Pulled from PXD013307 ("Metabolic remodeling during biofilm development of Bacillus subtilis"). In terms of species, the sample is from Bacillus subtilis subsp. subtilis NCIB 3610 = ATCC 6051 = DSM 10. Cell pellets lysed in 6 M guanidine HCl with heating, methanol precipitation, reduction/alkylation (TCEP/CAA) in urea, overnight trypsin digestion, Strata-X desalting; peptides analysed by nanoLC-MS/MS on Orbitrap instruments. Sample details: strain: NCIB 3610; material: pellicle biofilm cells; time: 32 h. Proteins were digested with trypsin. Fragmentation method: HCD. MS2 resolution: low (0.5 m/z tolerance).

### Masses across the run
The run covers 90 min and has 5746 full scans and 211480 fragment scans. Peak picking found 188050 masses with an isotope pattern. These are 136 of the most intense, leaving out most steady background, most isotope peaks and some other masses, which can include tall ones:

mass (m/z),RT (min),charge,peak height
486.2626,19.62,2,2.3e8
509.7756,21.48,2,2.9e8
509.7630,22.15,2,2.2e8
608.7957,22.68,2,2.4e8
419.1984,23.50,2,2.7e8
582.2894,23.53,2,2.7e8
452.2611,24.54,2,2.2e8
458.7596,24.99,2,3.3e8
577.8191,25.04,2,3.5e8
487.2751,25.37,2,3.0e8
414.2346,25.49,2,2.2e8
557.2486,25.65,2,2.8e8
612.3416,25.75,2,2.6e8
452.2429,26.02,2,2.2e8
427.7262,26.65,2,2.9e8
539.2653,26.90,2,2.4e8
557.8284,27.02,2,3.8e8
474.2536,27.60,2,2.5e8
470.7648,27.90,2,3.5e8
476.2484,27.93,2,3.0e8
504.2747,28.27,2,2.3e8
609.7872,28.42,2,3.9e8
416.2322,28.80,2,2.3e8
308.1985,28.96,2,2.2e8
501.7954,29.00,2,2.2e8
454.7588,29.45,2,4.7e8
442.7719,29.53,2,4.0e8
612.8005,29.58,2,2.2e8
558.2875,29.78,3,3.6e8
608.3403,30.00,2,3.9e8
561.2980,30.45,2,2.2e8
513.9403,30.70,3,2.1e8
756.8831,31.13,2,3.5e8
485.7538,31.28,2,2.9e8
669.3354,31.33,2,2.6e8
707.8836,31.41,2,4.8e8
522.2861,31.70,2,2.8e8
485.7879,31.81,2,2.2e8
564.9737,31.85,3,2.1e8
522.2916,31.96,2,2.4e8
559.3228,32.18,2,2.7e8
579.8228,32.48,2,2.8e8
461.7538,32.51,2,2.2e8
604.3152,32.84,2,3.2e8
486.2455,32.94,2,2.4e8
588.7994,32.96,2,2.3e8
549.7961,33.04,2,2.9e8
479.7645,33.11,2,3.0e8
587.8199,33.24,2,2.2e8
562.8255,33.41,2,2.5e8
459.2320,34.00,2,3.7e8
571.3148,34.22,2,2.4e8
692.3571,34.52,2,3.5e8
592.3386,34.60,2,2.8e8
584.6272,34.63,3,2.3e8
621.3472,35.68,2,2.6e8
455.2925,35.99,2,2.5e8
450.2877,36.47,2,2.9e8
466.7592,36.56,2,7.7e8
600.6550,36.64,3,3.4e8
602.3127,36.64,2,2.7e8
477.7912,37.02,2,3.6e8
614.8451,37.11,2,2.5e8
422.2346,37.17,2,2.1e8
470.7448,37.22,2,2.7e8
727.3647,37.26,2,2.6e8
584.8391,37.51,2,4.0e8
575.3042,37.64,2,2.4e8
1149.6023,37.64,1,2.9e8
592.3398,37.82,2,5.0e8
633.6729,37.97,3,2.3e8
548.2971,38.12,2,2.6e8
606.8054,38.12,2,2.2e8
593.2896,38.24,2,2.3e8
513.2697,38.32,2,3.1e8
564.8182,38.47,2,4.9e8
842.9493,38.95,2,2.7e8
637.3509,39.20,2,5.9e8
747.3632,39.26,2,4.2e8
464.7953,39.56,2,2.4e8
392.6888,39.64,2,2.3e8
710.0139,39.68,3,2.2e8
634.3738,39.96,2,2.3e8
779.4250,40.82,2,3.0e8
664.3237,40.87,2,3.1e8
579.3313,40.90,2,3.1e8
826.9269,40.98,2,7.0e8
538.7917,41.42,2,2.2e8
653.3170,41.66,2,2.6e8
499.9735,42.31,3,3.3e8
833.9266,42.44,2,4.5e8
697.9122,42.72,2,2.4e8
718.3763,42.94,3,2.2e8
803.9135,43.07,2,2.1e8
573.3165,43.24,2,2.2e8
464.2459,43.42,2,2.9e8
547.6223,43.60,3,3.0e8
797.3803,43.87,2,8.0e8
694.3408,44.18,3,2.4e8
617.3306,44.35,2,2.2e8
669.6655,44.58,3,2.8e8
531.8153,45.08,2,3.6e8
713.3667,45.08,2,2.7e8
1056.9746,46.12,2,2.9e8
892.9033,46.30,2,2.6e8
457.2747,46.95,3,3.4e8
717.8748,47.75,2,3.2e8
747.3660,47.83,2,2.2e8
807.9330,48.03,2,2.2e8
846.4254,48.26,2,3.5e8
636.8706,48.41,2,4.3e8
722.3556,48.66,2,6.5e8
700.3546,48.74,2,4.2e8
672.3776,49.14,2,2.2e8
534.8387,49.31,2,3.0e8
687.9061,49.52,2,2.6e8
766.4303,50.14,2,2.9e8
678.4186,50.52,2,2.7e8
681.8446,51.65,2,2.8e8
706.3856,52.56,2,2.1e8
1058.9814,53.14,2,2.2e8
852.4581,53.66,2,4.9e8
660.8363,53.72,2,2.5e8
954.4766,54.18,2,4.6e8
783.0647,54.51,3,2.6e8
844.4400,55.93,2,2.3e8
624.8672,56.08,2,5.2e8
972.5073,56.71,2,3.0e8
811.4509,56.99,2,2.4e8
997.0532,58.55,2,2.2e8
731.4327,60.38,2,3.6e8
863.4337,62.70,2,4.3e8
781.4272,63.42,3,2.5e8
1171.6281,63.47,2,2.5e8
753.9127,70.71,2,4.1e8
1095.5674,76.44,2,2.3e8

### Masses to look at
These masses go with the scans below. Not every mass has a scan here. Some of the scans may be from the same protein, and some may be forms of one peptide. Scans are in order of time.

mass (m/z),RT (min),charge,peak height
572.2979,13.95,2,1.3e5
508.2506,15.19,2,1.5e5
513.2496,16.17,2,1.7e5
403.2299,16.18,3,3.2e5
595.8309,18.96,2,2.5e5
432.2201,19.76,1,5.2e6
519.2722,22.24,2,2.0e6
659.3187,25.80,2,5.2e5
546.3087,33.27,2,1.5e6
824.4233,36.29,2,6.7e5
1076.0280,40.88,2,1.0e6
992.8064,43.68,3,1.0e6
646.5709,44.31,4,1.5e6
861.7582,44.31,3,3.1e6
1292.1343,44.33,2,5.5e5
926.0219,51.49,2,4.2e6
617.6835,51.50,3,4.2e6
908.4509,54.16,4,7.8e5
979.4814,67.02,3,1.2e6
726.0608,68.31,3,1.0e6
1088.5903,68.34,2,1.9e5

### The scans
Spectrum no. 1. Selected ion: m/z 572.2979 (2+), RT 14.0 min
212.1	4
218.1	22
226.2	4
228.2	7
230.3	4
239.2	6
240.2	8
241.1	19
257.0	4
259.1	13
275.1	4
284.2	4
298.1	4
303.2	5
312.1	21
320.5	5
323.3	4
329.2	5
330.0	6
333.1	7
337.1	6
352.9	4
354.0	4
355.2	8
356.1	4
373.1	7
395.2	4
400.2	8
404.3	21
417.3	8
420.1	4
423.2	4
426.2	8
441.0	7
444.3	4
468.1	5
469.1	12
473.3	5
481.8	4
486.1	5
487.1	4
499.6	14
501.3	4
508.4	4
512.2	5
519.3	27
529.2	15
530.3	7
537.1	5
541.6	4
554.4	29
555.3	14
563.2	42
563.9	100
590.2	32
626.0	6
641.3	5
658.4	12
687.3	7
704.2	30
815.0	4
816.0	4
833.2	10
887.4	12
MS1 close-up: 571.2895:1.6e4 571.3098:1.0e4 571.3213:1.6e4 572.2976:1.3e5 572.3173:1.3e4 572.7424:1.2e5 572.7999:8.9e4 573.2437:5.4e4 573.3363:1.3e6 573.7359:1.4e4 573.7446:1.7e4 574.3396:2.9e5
Peaks accounted for:
ion	m/z
y2	303.2
y3	417.3
y5	658.4
y7	887.4
b2	257.0
b4	486.1
y5-NH3	641.3
b2-H2O	239.2
b2-NH3	240.2
b3-NH3	354.0
b4-NH3	469.1
precursor-H2O 2+	563.2
ID: QQNDQLNRK
Confidence: confident, 99%
Protein: Probable spore germination lipoprotein YlaJ (ylaJ, O07634)

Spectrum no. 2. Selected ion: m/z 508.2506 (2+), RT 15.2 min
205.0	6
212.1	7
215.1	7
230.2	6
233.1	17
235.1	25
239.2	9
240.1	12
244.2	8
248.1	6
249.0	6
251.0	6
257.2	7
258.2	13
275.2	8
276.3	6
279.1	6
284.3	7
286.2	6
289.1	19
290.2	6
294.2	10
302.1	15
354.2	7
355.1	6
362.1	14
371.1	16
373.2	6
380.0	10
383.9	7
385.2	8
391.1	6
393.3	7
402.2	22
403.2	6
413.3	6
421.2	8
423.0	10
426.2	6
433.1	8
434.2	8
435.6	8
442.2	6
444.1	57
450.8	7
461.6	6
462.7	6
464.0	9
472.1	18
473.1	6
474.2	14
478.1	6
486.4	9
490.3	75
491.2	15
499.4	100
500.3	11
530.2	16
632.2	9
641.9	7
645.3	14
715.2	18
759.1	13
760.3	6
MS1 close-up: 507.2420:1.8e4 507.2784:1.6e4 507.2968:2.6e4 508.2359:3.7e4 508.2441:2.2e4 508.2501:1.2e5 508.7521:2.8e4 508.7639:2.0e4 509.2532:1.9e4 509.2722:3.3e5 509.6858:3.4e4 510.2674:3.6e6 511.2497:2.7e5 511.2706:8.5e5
Peaks accounted for:
ion	m/z
y2	289.1
y3	402.2
y4	530.2
y5	645.3
y7 2+	444.1
b3	371.1
y3-NH3	385.2
b2-NH3	240.1
b3-NH3	354.2
precursor-H2O 2+	499.4
y3 iso1	403.2
ID: QQNDQLNR
Confidence: confident, 99%
Protein: Probable spore germination lipoprotein YlaJ (ylaJ, O07634)

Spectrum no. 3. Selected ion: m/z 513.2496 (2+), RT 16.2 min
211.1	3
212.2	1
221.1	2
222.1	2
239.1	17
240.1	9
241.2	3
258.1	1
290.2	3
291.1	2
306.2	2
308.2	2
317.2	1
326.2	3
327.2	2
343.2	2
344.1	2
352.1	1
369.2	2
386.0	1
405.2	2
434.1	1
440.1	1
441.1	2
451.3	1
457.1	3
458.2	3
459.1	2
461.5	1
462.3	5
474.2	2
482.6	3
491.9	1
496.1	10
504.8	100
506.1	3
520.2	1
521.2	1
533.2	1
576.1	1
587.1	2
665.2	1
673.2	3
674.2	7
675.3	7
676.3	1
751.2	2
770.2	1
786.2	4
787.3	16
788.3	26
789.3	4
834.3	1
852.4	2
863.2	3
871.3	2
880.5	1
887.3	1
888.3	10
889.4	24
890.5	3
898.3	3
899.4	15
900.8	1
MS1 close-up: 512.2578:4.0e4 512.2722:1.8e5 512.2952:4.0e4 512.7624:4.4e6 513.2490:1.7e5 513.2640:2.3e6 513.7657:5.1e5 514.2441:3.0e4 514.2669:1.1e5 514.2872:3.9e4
Peaks accounted for: no ion series assigned
ID: RTFDTEEK
Confidence: fairly confident, 90%
Protein: Electron transfer flavoprotein subunit beta (etfB, P94550)

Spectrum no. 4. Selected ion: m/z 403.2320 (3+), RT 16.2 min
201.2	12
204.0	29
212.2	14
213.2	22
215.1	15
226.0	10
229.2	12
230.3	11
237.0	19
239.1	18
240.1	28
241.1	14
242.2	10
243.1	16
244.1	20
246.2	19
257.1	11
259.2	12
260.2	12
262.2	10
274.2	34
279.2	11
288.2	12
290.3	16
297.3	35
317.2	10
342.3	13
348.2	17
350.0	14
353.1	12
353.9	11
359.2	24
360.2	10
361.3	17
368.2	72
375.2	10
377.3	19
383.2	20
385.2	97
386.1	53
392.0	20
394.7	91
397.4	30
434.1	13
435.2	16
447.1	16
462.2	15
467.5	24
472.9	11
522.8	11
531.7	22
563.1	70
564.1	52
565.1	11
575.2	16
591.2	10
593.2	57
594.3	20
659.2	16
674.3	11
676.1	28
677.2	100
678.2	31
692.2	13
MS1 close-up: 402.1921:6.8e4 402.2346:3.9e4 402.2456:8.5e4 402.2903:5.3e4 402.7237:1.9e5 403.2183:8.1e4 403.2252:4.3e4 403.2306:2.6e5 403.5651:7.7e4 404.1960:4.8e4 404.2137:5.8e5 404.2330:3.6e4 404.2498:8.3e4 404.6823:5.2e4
Peaks accounted for:
ion	m/z
y2	246.2
y3	383.2
y5	593.2
y5 2+	297.3
y6 2+	361.3
b2	257.1
b3-H2O	368.2
a2 or y2-NH3	229.2
precursor-H2O 3+	397.4
y5 iso1	594.3
ID: QQETKPIHVK
Confidence: confident, 99%
Protein: Probable spore germination lipoprotein YlaJ (ylaJ, O07634)

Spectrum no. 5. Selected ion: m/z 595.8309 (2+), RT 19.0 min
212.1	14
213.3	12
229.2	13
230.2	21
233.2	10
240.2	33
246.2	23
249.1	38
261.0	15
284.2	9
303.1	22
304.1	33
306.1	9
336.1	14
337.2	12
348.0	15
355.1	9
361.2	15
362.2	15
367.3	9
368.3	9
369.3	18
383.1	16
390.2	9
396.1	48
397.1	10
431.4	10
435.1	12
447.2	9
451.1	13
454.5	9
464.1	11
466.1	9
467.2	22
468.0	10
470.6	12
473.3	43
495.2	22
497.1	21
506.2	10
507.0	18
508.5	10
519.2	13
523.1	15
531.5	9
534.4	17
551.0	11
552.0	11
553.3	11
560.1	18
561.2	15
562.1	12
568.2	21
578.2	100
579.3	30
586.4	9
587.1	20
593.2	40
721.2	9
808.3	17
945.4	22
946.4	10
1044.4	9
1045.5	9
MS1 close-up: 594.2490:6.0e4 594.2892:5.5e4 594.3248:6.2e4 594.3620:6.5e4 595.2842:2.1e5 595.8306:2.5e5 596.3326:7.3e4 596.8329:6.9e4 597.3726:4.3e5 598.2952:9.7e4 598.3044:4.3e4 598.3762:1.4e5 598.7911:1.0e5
Against scan 4, the neutral mass is about 17.03 Da lighter. Shared peaks include that scan's y2, y3, y5 and y6 2+. Moved by the same mass: that scan's b2 to 240.2.
Peaks accounted for:
ion	m/z
y2	246.2
y3	383.1
y5	593.2
y6	721.2
y6 2+	361.2
b2	240.2
b7	808.3
b8	945.4
b8 2+	473.3
b9	1044.4
a2	212.1
b8 iso1	946.4
ID: (-17.03)-QQETKPIHVK
Confidence: confident, 99%
Protein: Probable spore germination lipoprotein YlaJ (ylaJ, O07634)

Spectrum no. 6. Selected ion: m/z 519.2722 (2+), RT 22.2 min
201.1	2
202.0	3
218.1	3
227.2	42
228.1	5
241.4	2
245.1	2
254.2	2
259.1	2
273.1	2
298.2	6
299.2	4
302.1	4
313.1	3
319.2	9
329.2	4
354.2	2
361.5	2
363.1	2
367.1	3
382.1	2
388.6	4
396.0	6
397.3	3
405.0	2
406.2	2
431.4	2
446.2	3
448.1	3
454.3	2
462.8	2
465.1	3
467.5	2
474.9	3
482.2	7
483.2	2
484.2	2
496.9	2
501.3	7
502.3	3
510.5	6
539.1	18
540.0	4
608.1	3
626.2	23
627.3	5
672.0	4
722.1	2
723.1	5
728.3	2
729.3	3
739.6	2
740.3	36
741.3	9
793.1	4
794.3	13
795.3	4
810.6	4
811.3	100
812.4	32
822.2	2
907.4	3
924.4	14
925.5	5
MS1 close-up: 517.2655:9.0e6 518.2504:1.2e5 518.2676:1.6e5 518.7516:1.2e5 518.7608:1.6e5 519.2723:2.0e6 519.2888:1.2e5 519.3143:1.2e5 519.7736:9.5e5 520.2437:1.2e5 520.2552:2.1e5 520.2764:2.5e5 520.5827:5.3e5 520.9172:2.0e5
Peaks accounted for:
ion	m/z
y3	319.2
y5	539.1
y6	626.2
y7	740.3
y8	811.3
y9	924.4
b2	227.2
b3	298.2
y3-NH3	302.1
y8-NH3	794.3
y9-NH3	907.4
y5 iso1	540.0
y6 iso1	627.3
y7 iso1	741.3
y8-NH3 iso1	795.3
y8 iso1	812.4
y9 iso1	925.5
ID: LLANSGYGSR
Confidence: confident, 99%
Protein: Uncharacterized RNA pseudouridine synthase YtzG (ytzG, O32068)

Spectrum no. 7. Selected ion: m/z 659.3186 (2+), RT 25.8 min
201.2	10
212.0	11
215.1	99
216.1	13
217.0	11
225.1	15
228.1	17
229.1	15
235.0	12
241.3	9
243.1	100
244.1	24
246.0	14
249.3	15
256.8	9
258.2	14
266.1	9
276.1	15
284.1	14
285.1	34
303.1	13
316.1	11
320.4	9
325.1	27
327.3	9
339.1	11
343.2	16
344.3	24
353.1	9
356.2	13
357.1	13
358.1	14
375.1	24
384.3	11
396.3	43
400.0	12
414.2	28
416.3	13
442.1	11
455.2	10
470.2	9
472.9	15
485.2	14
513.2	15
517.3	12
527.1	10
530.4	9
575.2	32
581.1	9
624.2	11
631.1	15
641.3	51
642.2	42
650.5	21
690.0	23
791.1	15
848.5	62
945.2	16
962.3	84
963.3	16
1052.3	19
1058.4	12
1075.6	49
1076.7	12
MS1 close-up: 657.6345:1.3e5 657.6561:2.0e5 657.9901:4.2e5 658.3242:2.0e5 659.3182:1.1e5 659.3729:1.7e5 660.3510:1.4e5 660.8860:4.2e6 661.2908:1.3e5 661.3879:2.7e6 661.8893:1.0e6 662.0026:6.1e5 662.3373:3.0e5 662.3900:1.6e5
Peaks accounted for:
ion	m/z
y3	375.1
y5	575.2
y7	791.1
y7 2+	396.3
y8	848.5
y9	962.3
y10	1075.6
b2	243.1
b3	356.2
b4	470.2
b5	527.1
y10-NH3	1058.4
b2-H2O	225.1
a2	215.1
precursor-H2O 2+	650.5
y9 iso1	963.3
y10 iso1	1076.7
ID: LEINGTDAEAER
Confidence: confident, 99%
Protein: Electron transfer flavoprotein subunit beta (etfB, P94550)

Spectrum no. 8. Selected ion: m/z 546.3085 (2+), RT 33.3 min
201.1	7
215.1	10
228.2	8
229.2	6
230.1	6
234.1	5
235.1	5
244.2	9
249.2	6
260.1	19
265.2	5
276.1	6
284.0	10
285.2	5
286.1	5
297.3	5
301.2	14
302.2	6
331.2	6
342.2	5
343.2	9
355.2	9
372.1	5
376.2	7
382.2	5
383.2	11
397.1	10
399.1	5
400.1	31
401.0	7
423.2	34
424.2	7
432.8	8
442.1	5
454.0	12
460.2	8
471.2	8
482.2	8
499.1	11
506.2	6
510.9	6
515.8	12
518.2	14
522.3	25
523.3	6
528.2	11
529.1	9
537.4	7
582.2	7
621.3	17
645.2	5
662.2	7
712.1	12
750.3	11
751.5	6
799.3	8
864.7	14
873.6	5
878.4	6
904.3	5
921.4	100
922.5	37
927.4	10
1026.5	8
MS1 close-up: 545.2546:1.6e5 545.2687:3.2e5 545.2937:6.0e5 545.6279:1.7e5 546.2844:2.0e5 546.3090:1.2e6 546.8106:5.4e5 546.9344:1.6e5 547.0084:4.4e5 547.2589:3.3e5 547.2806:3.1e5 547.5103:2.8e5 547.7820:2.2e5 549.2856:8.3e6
Peaks accounted for:
ion	m/z
y2	260.1
y3	423.2
y4	522.3
y5	621.3
y6	750.3
y7 2+	432.8
y8	921.4
b3	228.2
b4	342.2
b5	471.2
b9-H2O	927.4
precursor-H2O 2+	537.4
y3 iso1	424.2
y4 iso1	523.3
y6 iso1	751.5
y8 iso1	922.5
ID: AVGNEVVYLK
Confidence: confident, 99%
Protein: Uncharacterized RNA pseudouridine synthase YtzG (ytzG, O32068)

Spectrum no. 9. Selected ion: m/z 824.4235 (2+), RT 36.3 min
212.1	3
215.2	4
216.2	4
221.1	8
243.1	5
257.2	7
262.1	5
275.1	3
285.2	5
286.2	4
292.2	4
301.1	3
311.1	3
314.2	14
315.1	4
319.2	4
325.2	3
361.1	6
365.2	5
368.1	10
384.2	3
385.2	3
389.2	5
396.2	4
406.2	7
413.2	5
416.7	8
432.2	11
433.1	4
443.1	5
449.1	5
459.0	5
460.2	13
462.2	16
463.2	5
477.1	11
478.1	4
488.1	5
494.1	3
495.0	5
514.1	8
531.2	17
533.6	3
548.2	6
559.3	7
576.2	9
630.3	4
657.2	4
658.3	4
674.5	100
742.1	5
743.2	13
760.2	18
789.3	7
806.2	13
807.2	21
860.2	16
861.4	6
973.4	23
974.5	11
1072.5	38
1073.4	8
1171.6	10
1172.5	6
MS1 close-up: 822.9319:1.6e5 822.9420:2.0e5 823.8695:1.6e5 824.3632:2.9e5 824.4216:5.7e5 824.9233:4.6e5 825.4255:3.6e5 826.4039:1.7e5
Peaks accounted for:
ion	m/z
y2	262.1
y3	361.1
y4	462.2
y6	674.5
y7	789.3
y8	860.2
y9	973.4
y10	1072.5
y11	1171.6
y15 2+	743.2
b2	221.1
b3	292.2
b4	406.2
b5	477.1
b6	576.2
b4-NH3	389.2
b5-NH3	460.2
a5	449.1
a6	548.2
y4 iso1	463.2
b5 iso1	478.1
y8 iso1	861.4
y10 iso1	1073.4
y11 iso1	1172.5
ID: YGANAVVIADPDTVSR
Confidence: confident, 99%
Protein: Probable spore germination lipoprotein YlaJ (ylaJ, O07634)

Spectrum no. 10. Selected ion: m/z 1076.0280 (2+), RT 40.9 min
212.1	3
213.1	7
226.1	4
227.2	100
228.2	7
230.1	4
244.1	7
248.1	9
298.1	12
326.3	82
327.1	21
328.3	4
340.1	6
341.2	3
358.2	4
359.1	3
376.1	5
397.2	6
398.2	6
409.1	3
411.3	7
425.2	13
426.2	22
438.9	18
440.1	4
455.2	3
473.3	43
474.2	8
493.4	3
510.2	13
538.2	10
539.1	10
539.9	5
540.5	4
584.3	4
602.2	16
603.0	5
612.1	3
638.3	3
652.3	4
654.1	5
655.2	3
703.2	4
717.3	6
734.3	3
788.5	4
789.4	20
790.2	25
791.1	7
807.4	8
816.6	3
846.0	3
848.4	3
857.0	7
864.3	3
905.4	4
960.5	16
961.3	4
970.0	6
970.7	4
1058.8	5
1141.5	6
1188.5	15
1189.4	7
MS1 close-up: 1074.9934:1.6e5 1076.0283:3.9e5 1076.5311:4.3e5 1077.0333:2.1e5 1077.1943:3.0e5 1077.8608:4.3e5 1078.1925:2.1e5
Peaks accounted for:
ion	m/z
y2	248.1
y3	376.1
y4	473.3
y5	602.2
y6	717.3
y8	960.5
y10	1188.5
y14 2+	807.4
y15 2+	857.0
y17 2+	970.0
b2	213.1
b4	438.9
b5	538.2
b8	864.3
y2-H2O	230.1
y3-H2O	358.2
y4-H2O	455.2
y5-H2O	584.3
a4	411.3
a5	510.2
y4 iso1	474.2
y5 iso1	603.0
y8 iso1	961.3
y10 iso1	1189.4
ID: VLPEVPNDVIDNEDEPQTK
Confidence: confident, 99%
Protein: Probable spore germination lipoprotein YlaJ (ylaJ, O07634)

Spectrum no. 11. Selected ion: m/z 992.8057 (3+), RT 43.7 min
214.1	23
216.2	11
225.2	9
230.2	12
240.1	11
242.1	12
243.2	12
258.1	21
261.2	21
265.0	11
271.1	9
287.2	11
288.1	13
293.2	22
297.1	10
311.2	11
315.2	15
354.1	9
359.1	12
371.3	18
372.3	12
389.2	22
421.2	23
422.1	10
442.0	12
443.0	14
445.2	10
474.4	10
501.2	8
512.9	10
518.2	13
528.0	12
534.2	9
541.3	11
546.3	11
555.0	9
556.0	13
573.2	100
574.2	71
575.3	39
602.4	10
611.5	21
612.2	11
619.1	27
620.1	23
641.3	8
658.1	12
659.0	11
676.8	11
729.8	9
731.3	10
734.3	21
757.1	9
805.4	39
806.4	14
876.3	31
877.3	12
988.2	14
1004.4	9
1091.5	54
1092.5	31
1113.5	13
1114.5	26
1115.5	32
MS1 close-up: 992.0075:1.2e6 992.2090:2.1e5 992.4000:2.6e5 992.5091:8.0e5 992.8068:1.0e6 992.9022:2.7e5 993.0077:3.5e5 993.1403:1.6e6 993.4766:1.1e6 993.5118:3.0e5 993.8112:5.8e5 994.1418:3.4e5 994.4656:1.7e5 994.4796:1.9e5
Peaks accounted for:
ion	m/z
y2	261.2
y3	389.2
y4	518.2
y5	619.1
y6	734.3
y7	805.4
y8	876.3
y9	1004.4
y10	1091.5
y10 2+	546.3
b2	288.1
b8 2+	512.9
b11 2+	676.8
y4-NH3	501.2
b5-NH3	641.3
y13 2+ or y19 3+	731.3
y7 iso1	806.4
y8 iso1	877.3
y10 iso1	1092.5
ID: WTQELQHTQSIYEQISQAADTEQNK
Confidence: confident, 99%
Protein: tRNA (adenine(22)-N(1))-methyltransferase (trmK, P54471)

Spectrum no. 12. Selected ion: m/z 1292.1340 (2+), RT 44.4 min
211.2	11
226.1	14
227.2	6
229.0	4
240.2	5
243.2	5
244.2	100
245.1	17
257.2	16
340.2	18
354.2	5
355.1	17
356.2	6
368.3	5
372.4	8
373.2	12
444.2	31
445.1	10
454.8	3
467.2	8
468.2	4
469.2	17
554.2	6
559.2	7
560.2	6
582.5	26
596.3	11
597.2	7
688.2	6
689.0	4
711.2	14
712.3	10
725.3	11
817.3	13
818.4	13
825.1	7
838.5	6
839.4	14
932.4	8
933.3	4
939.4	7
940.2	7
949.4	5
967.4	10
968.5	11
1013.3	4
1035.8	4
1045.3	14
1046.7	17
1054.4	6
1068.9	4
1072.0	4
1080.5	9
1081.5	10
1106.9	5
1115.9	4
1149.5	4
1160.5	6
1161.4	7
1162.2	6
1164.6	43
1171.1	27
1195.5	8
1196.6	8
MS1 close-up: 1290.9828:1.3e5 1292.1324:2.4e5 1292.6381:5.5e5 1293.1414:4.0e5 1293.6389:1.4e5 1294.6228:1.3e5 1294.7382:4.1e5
Peaks accounted for:
ion	m/z
y2	244.2
y3	373.2
y4	444.2
y5	559.2
y6	688.2
y7	817.3
y8	932.4
y9	1045.3
y10	1160.5
b2	257.2
b3	354.2
b4	467.2
b5	596.3
b6	725.3
b7	838.5
b8	967.4
b9	1080.5
b10	1195.5
y2-H2O	226.1
y3-H2O	355.1
b2-NH3	240.2
b8-H2O	949.4
a8	939.4
y4 iso1	445.1
y8 iso1	933.3
b10 iso1	1196.6
ID: KKPLEELELDDLDLDEEDAEPK
Confidence: confident, 99%
Protein: Electron transfer flavoprotein subunit beta (etfB, P94550)

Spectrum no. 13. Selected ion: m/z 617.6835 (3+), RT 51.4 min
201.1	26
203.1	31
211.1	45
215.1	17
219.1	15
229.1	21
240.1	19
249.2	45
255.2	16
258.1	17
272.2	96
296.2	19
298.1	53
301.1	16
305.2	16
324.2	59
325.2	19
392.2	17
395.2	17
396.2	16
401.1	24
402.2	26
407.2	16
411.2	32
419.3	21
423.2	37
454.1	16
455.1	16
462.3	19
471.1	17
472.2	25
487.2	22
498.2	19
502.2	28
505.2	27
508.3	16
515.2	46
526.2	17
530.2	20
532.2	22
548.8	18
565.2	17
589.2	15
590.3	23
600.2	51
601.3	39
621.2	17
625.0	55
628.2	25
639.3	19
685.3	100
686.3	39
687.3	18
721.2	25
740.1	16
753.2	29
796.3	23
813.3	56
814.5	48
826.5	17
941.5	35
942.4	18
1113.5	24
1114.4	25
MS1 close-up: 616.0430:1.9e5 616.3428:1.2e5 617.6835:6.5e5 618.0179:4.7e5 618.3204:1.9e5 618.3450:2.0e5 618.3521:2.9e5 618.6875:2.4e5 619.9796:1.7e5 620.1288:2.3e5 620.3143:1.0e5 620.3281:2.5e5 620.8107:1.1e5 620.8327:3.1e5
Peaks accounted for:
ion	m/z
y2	272.2
y3	401.1
y3 2+	201.1
y4	515.2
y4 2+	258.1
y5	628.2
y6	685.3
y7	813.3
y7 2+	407.2
y8	941.5
y8 2+	471.1
y10	1113.5
b2	203.1
b5	526.2
b6	639.3
y2-NH3	255.2
y7-NH3	796.3
y8-H2O 2+	462.3
b3-H2O	298.1
b4-H2O	395.2
b5-H2O	508.3
b8-H2O 2+	411.2
y6 iso1	686.3
y8 iso1	942.4
ID: TTLPLLVTAQQGLNEPR
Confidence: confident, 99%
Protein: Electron transfer flavoprotein subunit beta (etfB, P94550)

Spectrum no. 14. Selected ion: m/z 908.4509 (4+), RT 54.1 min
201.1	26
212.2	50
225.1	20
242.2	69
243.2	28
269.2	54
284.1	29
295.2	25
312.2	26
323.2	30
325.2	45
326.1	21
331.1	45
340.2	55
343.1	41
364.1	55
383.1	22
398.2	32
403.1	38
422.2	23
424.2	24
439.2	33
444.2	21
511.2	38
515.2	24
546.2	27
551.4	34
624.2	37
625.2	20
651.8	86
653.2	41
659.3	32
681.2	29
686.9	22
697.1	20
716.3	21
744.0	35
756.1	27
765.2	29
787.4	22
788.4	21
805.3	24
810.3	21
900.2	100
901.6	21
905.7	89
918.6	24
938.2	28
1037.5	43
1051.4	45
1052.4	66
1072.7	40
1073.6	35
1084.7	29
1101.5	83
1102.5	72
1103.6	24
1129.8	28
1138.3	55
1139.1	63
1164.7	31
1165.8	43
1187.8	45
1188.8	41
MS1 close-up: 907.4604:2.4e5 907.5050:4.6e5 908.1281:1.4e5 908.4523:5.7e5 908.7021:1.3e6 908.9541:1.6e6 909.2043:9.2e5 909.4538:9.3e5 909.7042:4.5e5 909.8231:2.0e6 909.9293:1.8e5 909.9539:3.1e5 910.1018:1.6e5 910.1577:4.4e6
Peaks accounted for:
ion	m/z
y2	284.1
y3	398.2
y4	511.2
y6	681.2
y9	1101.5
y9 2+	551.4
y18 2+	1037.5
y19 2+	1072.7
y20 2+	1138.3
y21 2+	1187.8
b2	242.2
b3	343.1
b7	805.3
b8	918.6
b2-NH3	225.1
b4-H2O	424.2
b7-H2O	787.4
y9 iso1	1102.5
ID: LQTVAEYIPNGAVMADIGSDHAYLPC(+57.02)YAVLNHK
Confidence: fairly confident, 90%
Protein: tRNA (adenine(22)-N(1))-methyltransferase (trmK, P54471)

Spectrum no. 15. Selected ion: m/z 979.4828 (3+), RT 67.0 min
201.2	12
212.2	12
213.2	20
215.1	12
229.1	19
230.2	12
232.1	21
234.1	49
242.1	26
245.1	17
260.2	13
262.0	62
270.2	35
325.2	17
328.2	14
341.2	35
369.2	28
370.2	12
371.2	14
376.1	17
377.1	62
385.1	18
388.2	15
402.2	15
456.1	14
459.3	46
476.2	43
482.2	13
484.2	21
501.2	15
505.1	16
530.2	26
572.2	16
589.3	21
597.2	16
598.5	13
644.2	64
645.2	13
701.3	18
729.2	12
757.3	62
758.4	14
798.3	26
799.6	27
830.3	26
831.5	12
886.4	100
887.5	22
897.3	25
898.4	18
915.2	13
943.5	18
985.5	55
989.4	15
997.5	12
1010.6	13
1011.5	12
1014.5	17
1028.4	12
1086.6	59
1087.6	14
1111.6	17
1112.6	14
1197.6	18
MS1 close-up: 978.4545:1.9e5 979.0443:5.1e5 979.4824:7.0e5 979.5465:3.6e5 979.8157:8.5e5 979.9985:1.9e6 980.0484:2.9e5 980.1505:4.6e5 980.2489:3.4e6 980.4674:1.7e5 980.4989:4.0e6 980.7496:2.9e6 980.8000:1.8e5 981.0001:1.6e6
Peaks accounted for:
ion	m/z
y2	260.2
y3	388.2
y7	830.3
y8	943.5
y9	1014.5
b2	242.1
b7	729.2
b8	915.2
b9	1028.4
y3-NH3	371.2
y4-NH3	484.2
b8-H2O	897.3
y4 or a5	501.2
y6 or a7	701.3
b17 2+ or y9-NH3	997.5
y7 iso1	831.5
ID: IQDDGAEWIINPYDEYAIEEAIQLK
Confidence: confident, 99%
Protein: Electron transfer flavoprotein subunit beta (etfB, P94550)

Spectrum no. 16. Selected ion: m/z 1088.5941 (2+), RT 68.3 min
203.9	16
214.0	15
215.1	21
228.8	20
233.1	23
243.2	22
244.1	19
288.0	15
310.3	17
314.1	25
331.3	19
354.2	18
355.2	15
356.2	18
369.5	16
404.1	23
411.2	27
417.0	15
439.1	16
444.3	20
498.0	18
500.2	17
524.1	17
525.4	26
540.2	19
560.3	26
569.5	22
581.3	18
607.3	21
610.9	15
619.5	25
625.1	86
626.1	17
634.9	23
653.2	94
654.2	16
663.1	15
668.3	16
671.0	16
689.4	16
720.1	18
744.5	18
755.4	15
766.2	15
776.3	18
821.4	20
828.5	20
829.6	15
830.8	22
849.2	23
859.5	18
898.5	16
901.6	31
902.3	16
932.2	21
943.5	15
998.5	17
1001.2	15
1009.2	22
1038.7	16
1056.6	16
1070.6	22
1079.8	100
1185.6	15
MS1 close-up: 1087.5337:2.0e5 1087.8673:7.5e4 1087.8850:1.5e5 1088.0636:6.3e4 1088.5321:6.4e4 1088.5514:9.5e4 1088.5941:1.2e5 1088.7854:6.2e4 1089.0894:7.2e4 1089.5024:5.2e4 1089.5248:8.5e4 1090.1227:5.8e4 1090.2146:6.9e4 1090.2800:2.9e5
Peaks accounted for:
ion	m/z
y3	331.3
y4	444.3
y8	828.5
y9	943.5
y10	1056.6
y17 2+	859.5
b2	243.2
b6	653.2
a8	821.4
a2 or y2-NH3	215.1
precursor-H2O 2+	1079.8
b6 iso1	654.2
ID: EISEGHPVTGILDELAAIVGR
Confidence: fairly confident, 90%
Protein: Probable spore germination lipoprotein YlaJ (ylaJ, O07634)

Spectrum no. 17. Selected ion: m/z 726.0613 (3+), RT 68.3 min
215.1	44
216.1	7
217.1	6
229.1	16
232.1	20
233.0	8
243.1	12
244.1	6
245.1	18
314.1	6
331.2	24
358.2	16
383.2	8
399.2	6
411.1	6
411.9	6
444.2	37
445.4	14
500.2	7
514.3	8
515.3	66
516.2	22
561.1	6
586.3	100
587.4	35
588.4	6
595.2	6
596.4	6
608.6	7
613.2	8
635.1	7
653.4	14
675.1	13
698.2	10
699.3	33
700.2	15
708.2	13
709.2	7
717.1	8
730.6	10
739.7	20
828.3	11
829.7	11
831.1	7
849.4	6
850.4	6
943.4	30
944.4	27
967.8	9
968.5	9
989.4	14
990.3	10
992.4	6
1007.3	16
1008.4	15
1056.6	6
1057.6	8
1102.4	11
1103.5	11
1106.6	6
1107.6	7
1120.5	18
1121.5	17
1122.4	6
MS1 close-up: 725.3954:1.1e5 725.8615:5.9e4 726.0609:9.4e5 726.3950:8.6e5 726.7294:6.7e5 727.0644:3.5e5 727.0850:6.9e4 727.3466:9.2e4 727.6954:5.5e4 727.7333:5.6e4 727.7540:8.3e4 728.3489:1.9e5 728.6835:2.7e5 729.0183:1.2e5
The same neutral mass as scan 16, at another charge and at about the same time. The peaks in common include scan 16's b2, b6, y3, y4, y8, y9 and y10.
Peaks accounted for:
ion	m/z
y2	232.1
y3	331.2
y4	444.2
y5	515.3
y6	586.3
y7	699.3
y8	828.3
y9	943.4
y10	1056.6
y19 2+	967.8
b2	243.1
b6	653.4
b8	849.4
b10	1007.3
b11	1120.5
b13 2+	675.1
b14 2+	739.7
y3-NH3	314.1
b6-H2O	635.1
b10-H2O	989.4
a2	215.1
y4 iso1	445.4
y6 iso1	587.4
y7 iso1	700.2
b10-H2O iso1	990.3
ID: EISEGHPVTGILDELAAIVGR
Confidence: confident, 99%
Protein: Probable spore germination lipoprotein YlaJ (ylaJ, O07634)

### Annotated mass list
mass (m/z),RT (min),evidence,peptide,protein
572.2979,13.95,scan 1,QQNDQLNRK,ylaJ
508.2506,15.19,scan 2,QQNDQLNR,ylaJ
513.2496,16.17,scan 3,RTFDTEEK,etfB
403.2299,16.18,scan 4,QQETKPIHVK,ylaJ
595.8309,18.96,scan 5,(-17.03)-QQETKPIHVK,ylaJ
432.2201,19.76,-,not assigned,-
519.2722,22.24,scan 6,LLANSGYGSR,ytzG
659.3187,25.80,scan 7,LEINGTDAEAER,etfB
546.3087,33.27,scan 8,AVGNEVVYLK,ytzG
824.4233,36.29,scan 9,YGANAVVIADPDTVSR,ylaJ
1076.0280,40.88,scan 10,VLPEVPNDVIDNEDEPQTK,ylaJ
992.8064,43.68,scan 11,WTQELQHTQSIYEQISQAADTEQNK,trmK
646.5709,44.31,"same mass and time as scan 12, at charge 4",KKPLEELELDDLDLDEEDAEPK,etfB
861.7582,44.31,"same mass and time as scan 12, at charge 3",KKPLEELELDDLDLDEEDAEPK,etfB
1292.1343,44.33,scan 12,KKPLEELELDDLDLDEEDAEPK,etfB
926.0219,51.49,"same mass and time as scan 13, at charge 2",TTLPLLVTAQQGLNEPR,etfB
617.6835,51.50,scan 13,TTLPLLVTAQQGLNEPR,etfB
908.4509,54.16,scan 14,LQTVAEYIPNGAVMADIGSDHAYLPC(+57.02)YAVLNHK,trmK
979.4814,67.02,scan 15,IQDDGAEWIINPYDEYAIEEAIQLK,etfB
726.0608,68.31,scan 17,EISEGHPVTGILDELAAIVGR,ylaJ
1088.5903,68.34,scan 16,EISEGHPVTGILDELAAIVGR,ylaJ

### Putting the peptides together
- Scans 1, 2, 4, 5, 9, 10, 16 and 17: 6 peptides of Probable spore germination lipoprotein YlaJ (ylaJ, O07634). These scans cover residues 35-44, 116-131 and 138-186 of its 209 residues.
- Scans 3, 7, 12, 13 and 15: 5 peptides of Electron transfer flavoprotein subunit beta (etfB, P94550). These scans cover residues 9-16, 24-48, 146-157, 168-184 and 196-217 of its 257 residues.
- Scans 6 and 8: 2 peptides of Uncharacterized RNA pseudouridine synthase YtzG (ytzG, O32068). These scans cover residues 6-15 and 196-205 of its 239 residues.
- Scans 11 and 14: 2 peptides of tRNA (adenine(22)-N(1))-methyltransferase (trmK, P54471). These scans cover residues 10-42 and 194-218 of its 238 residues.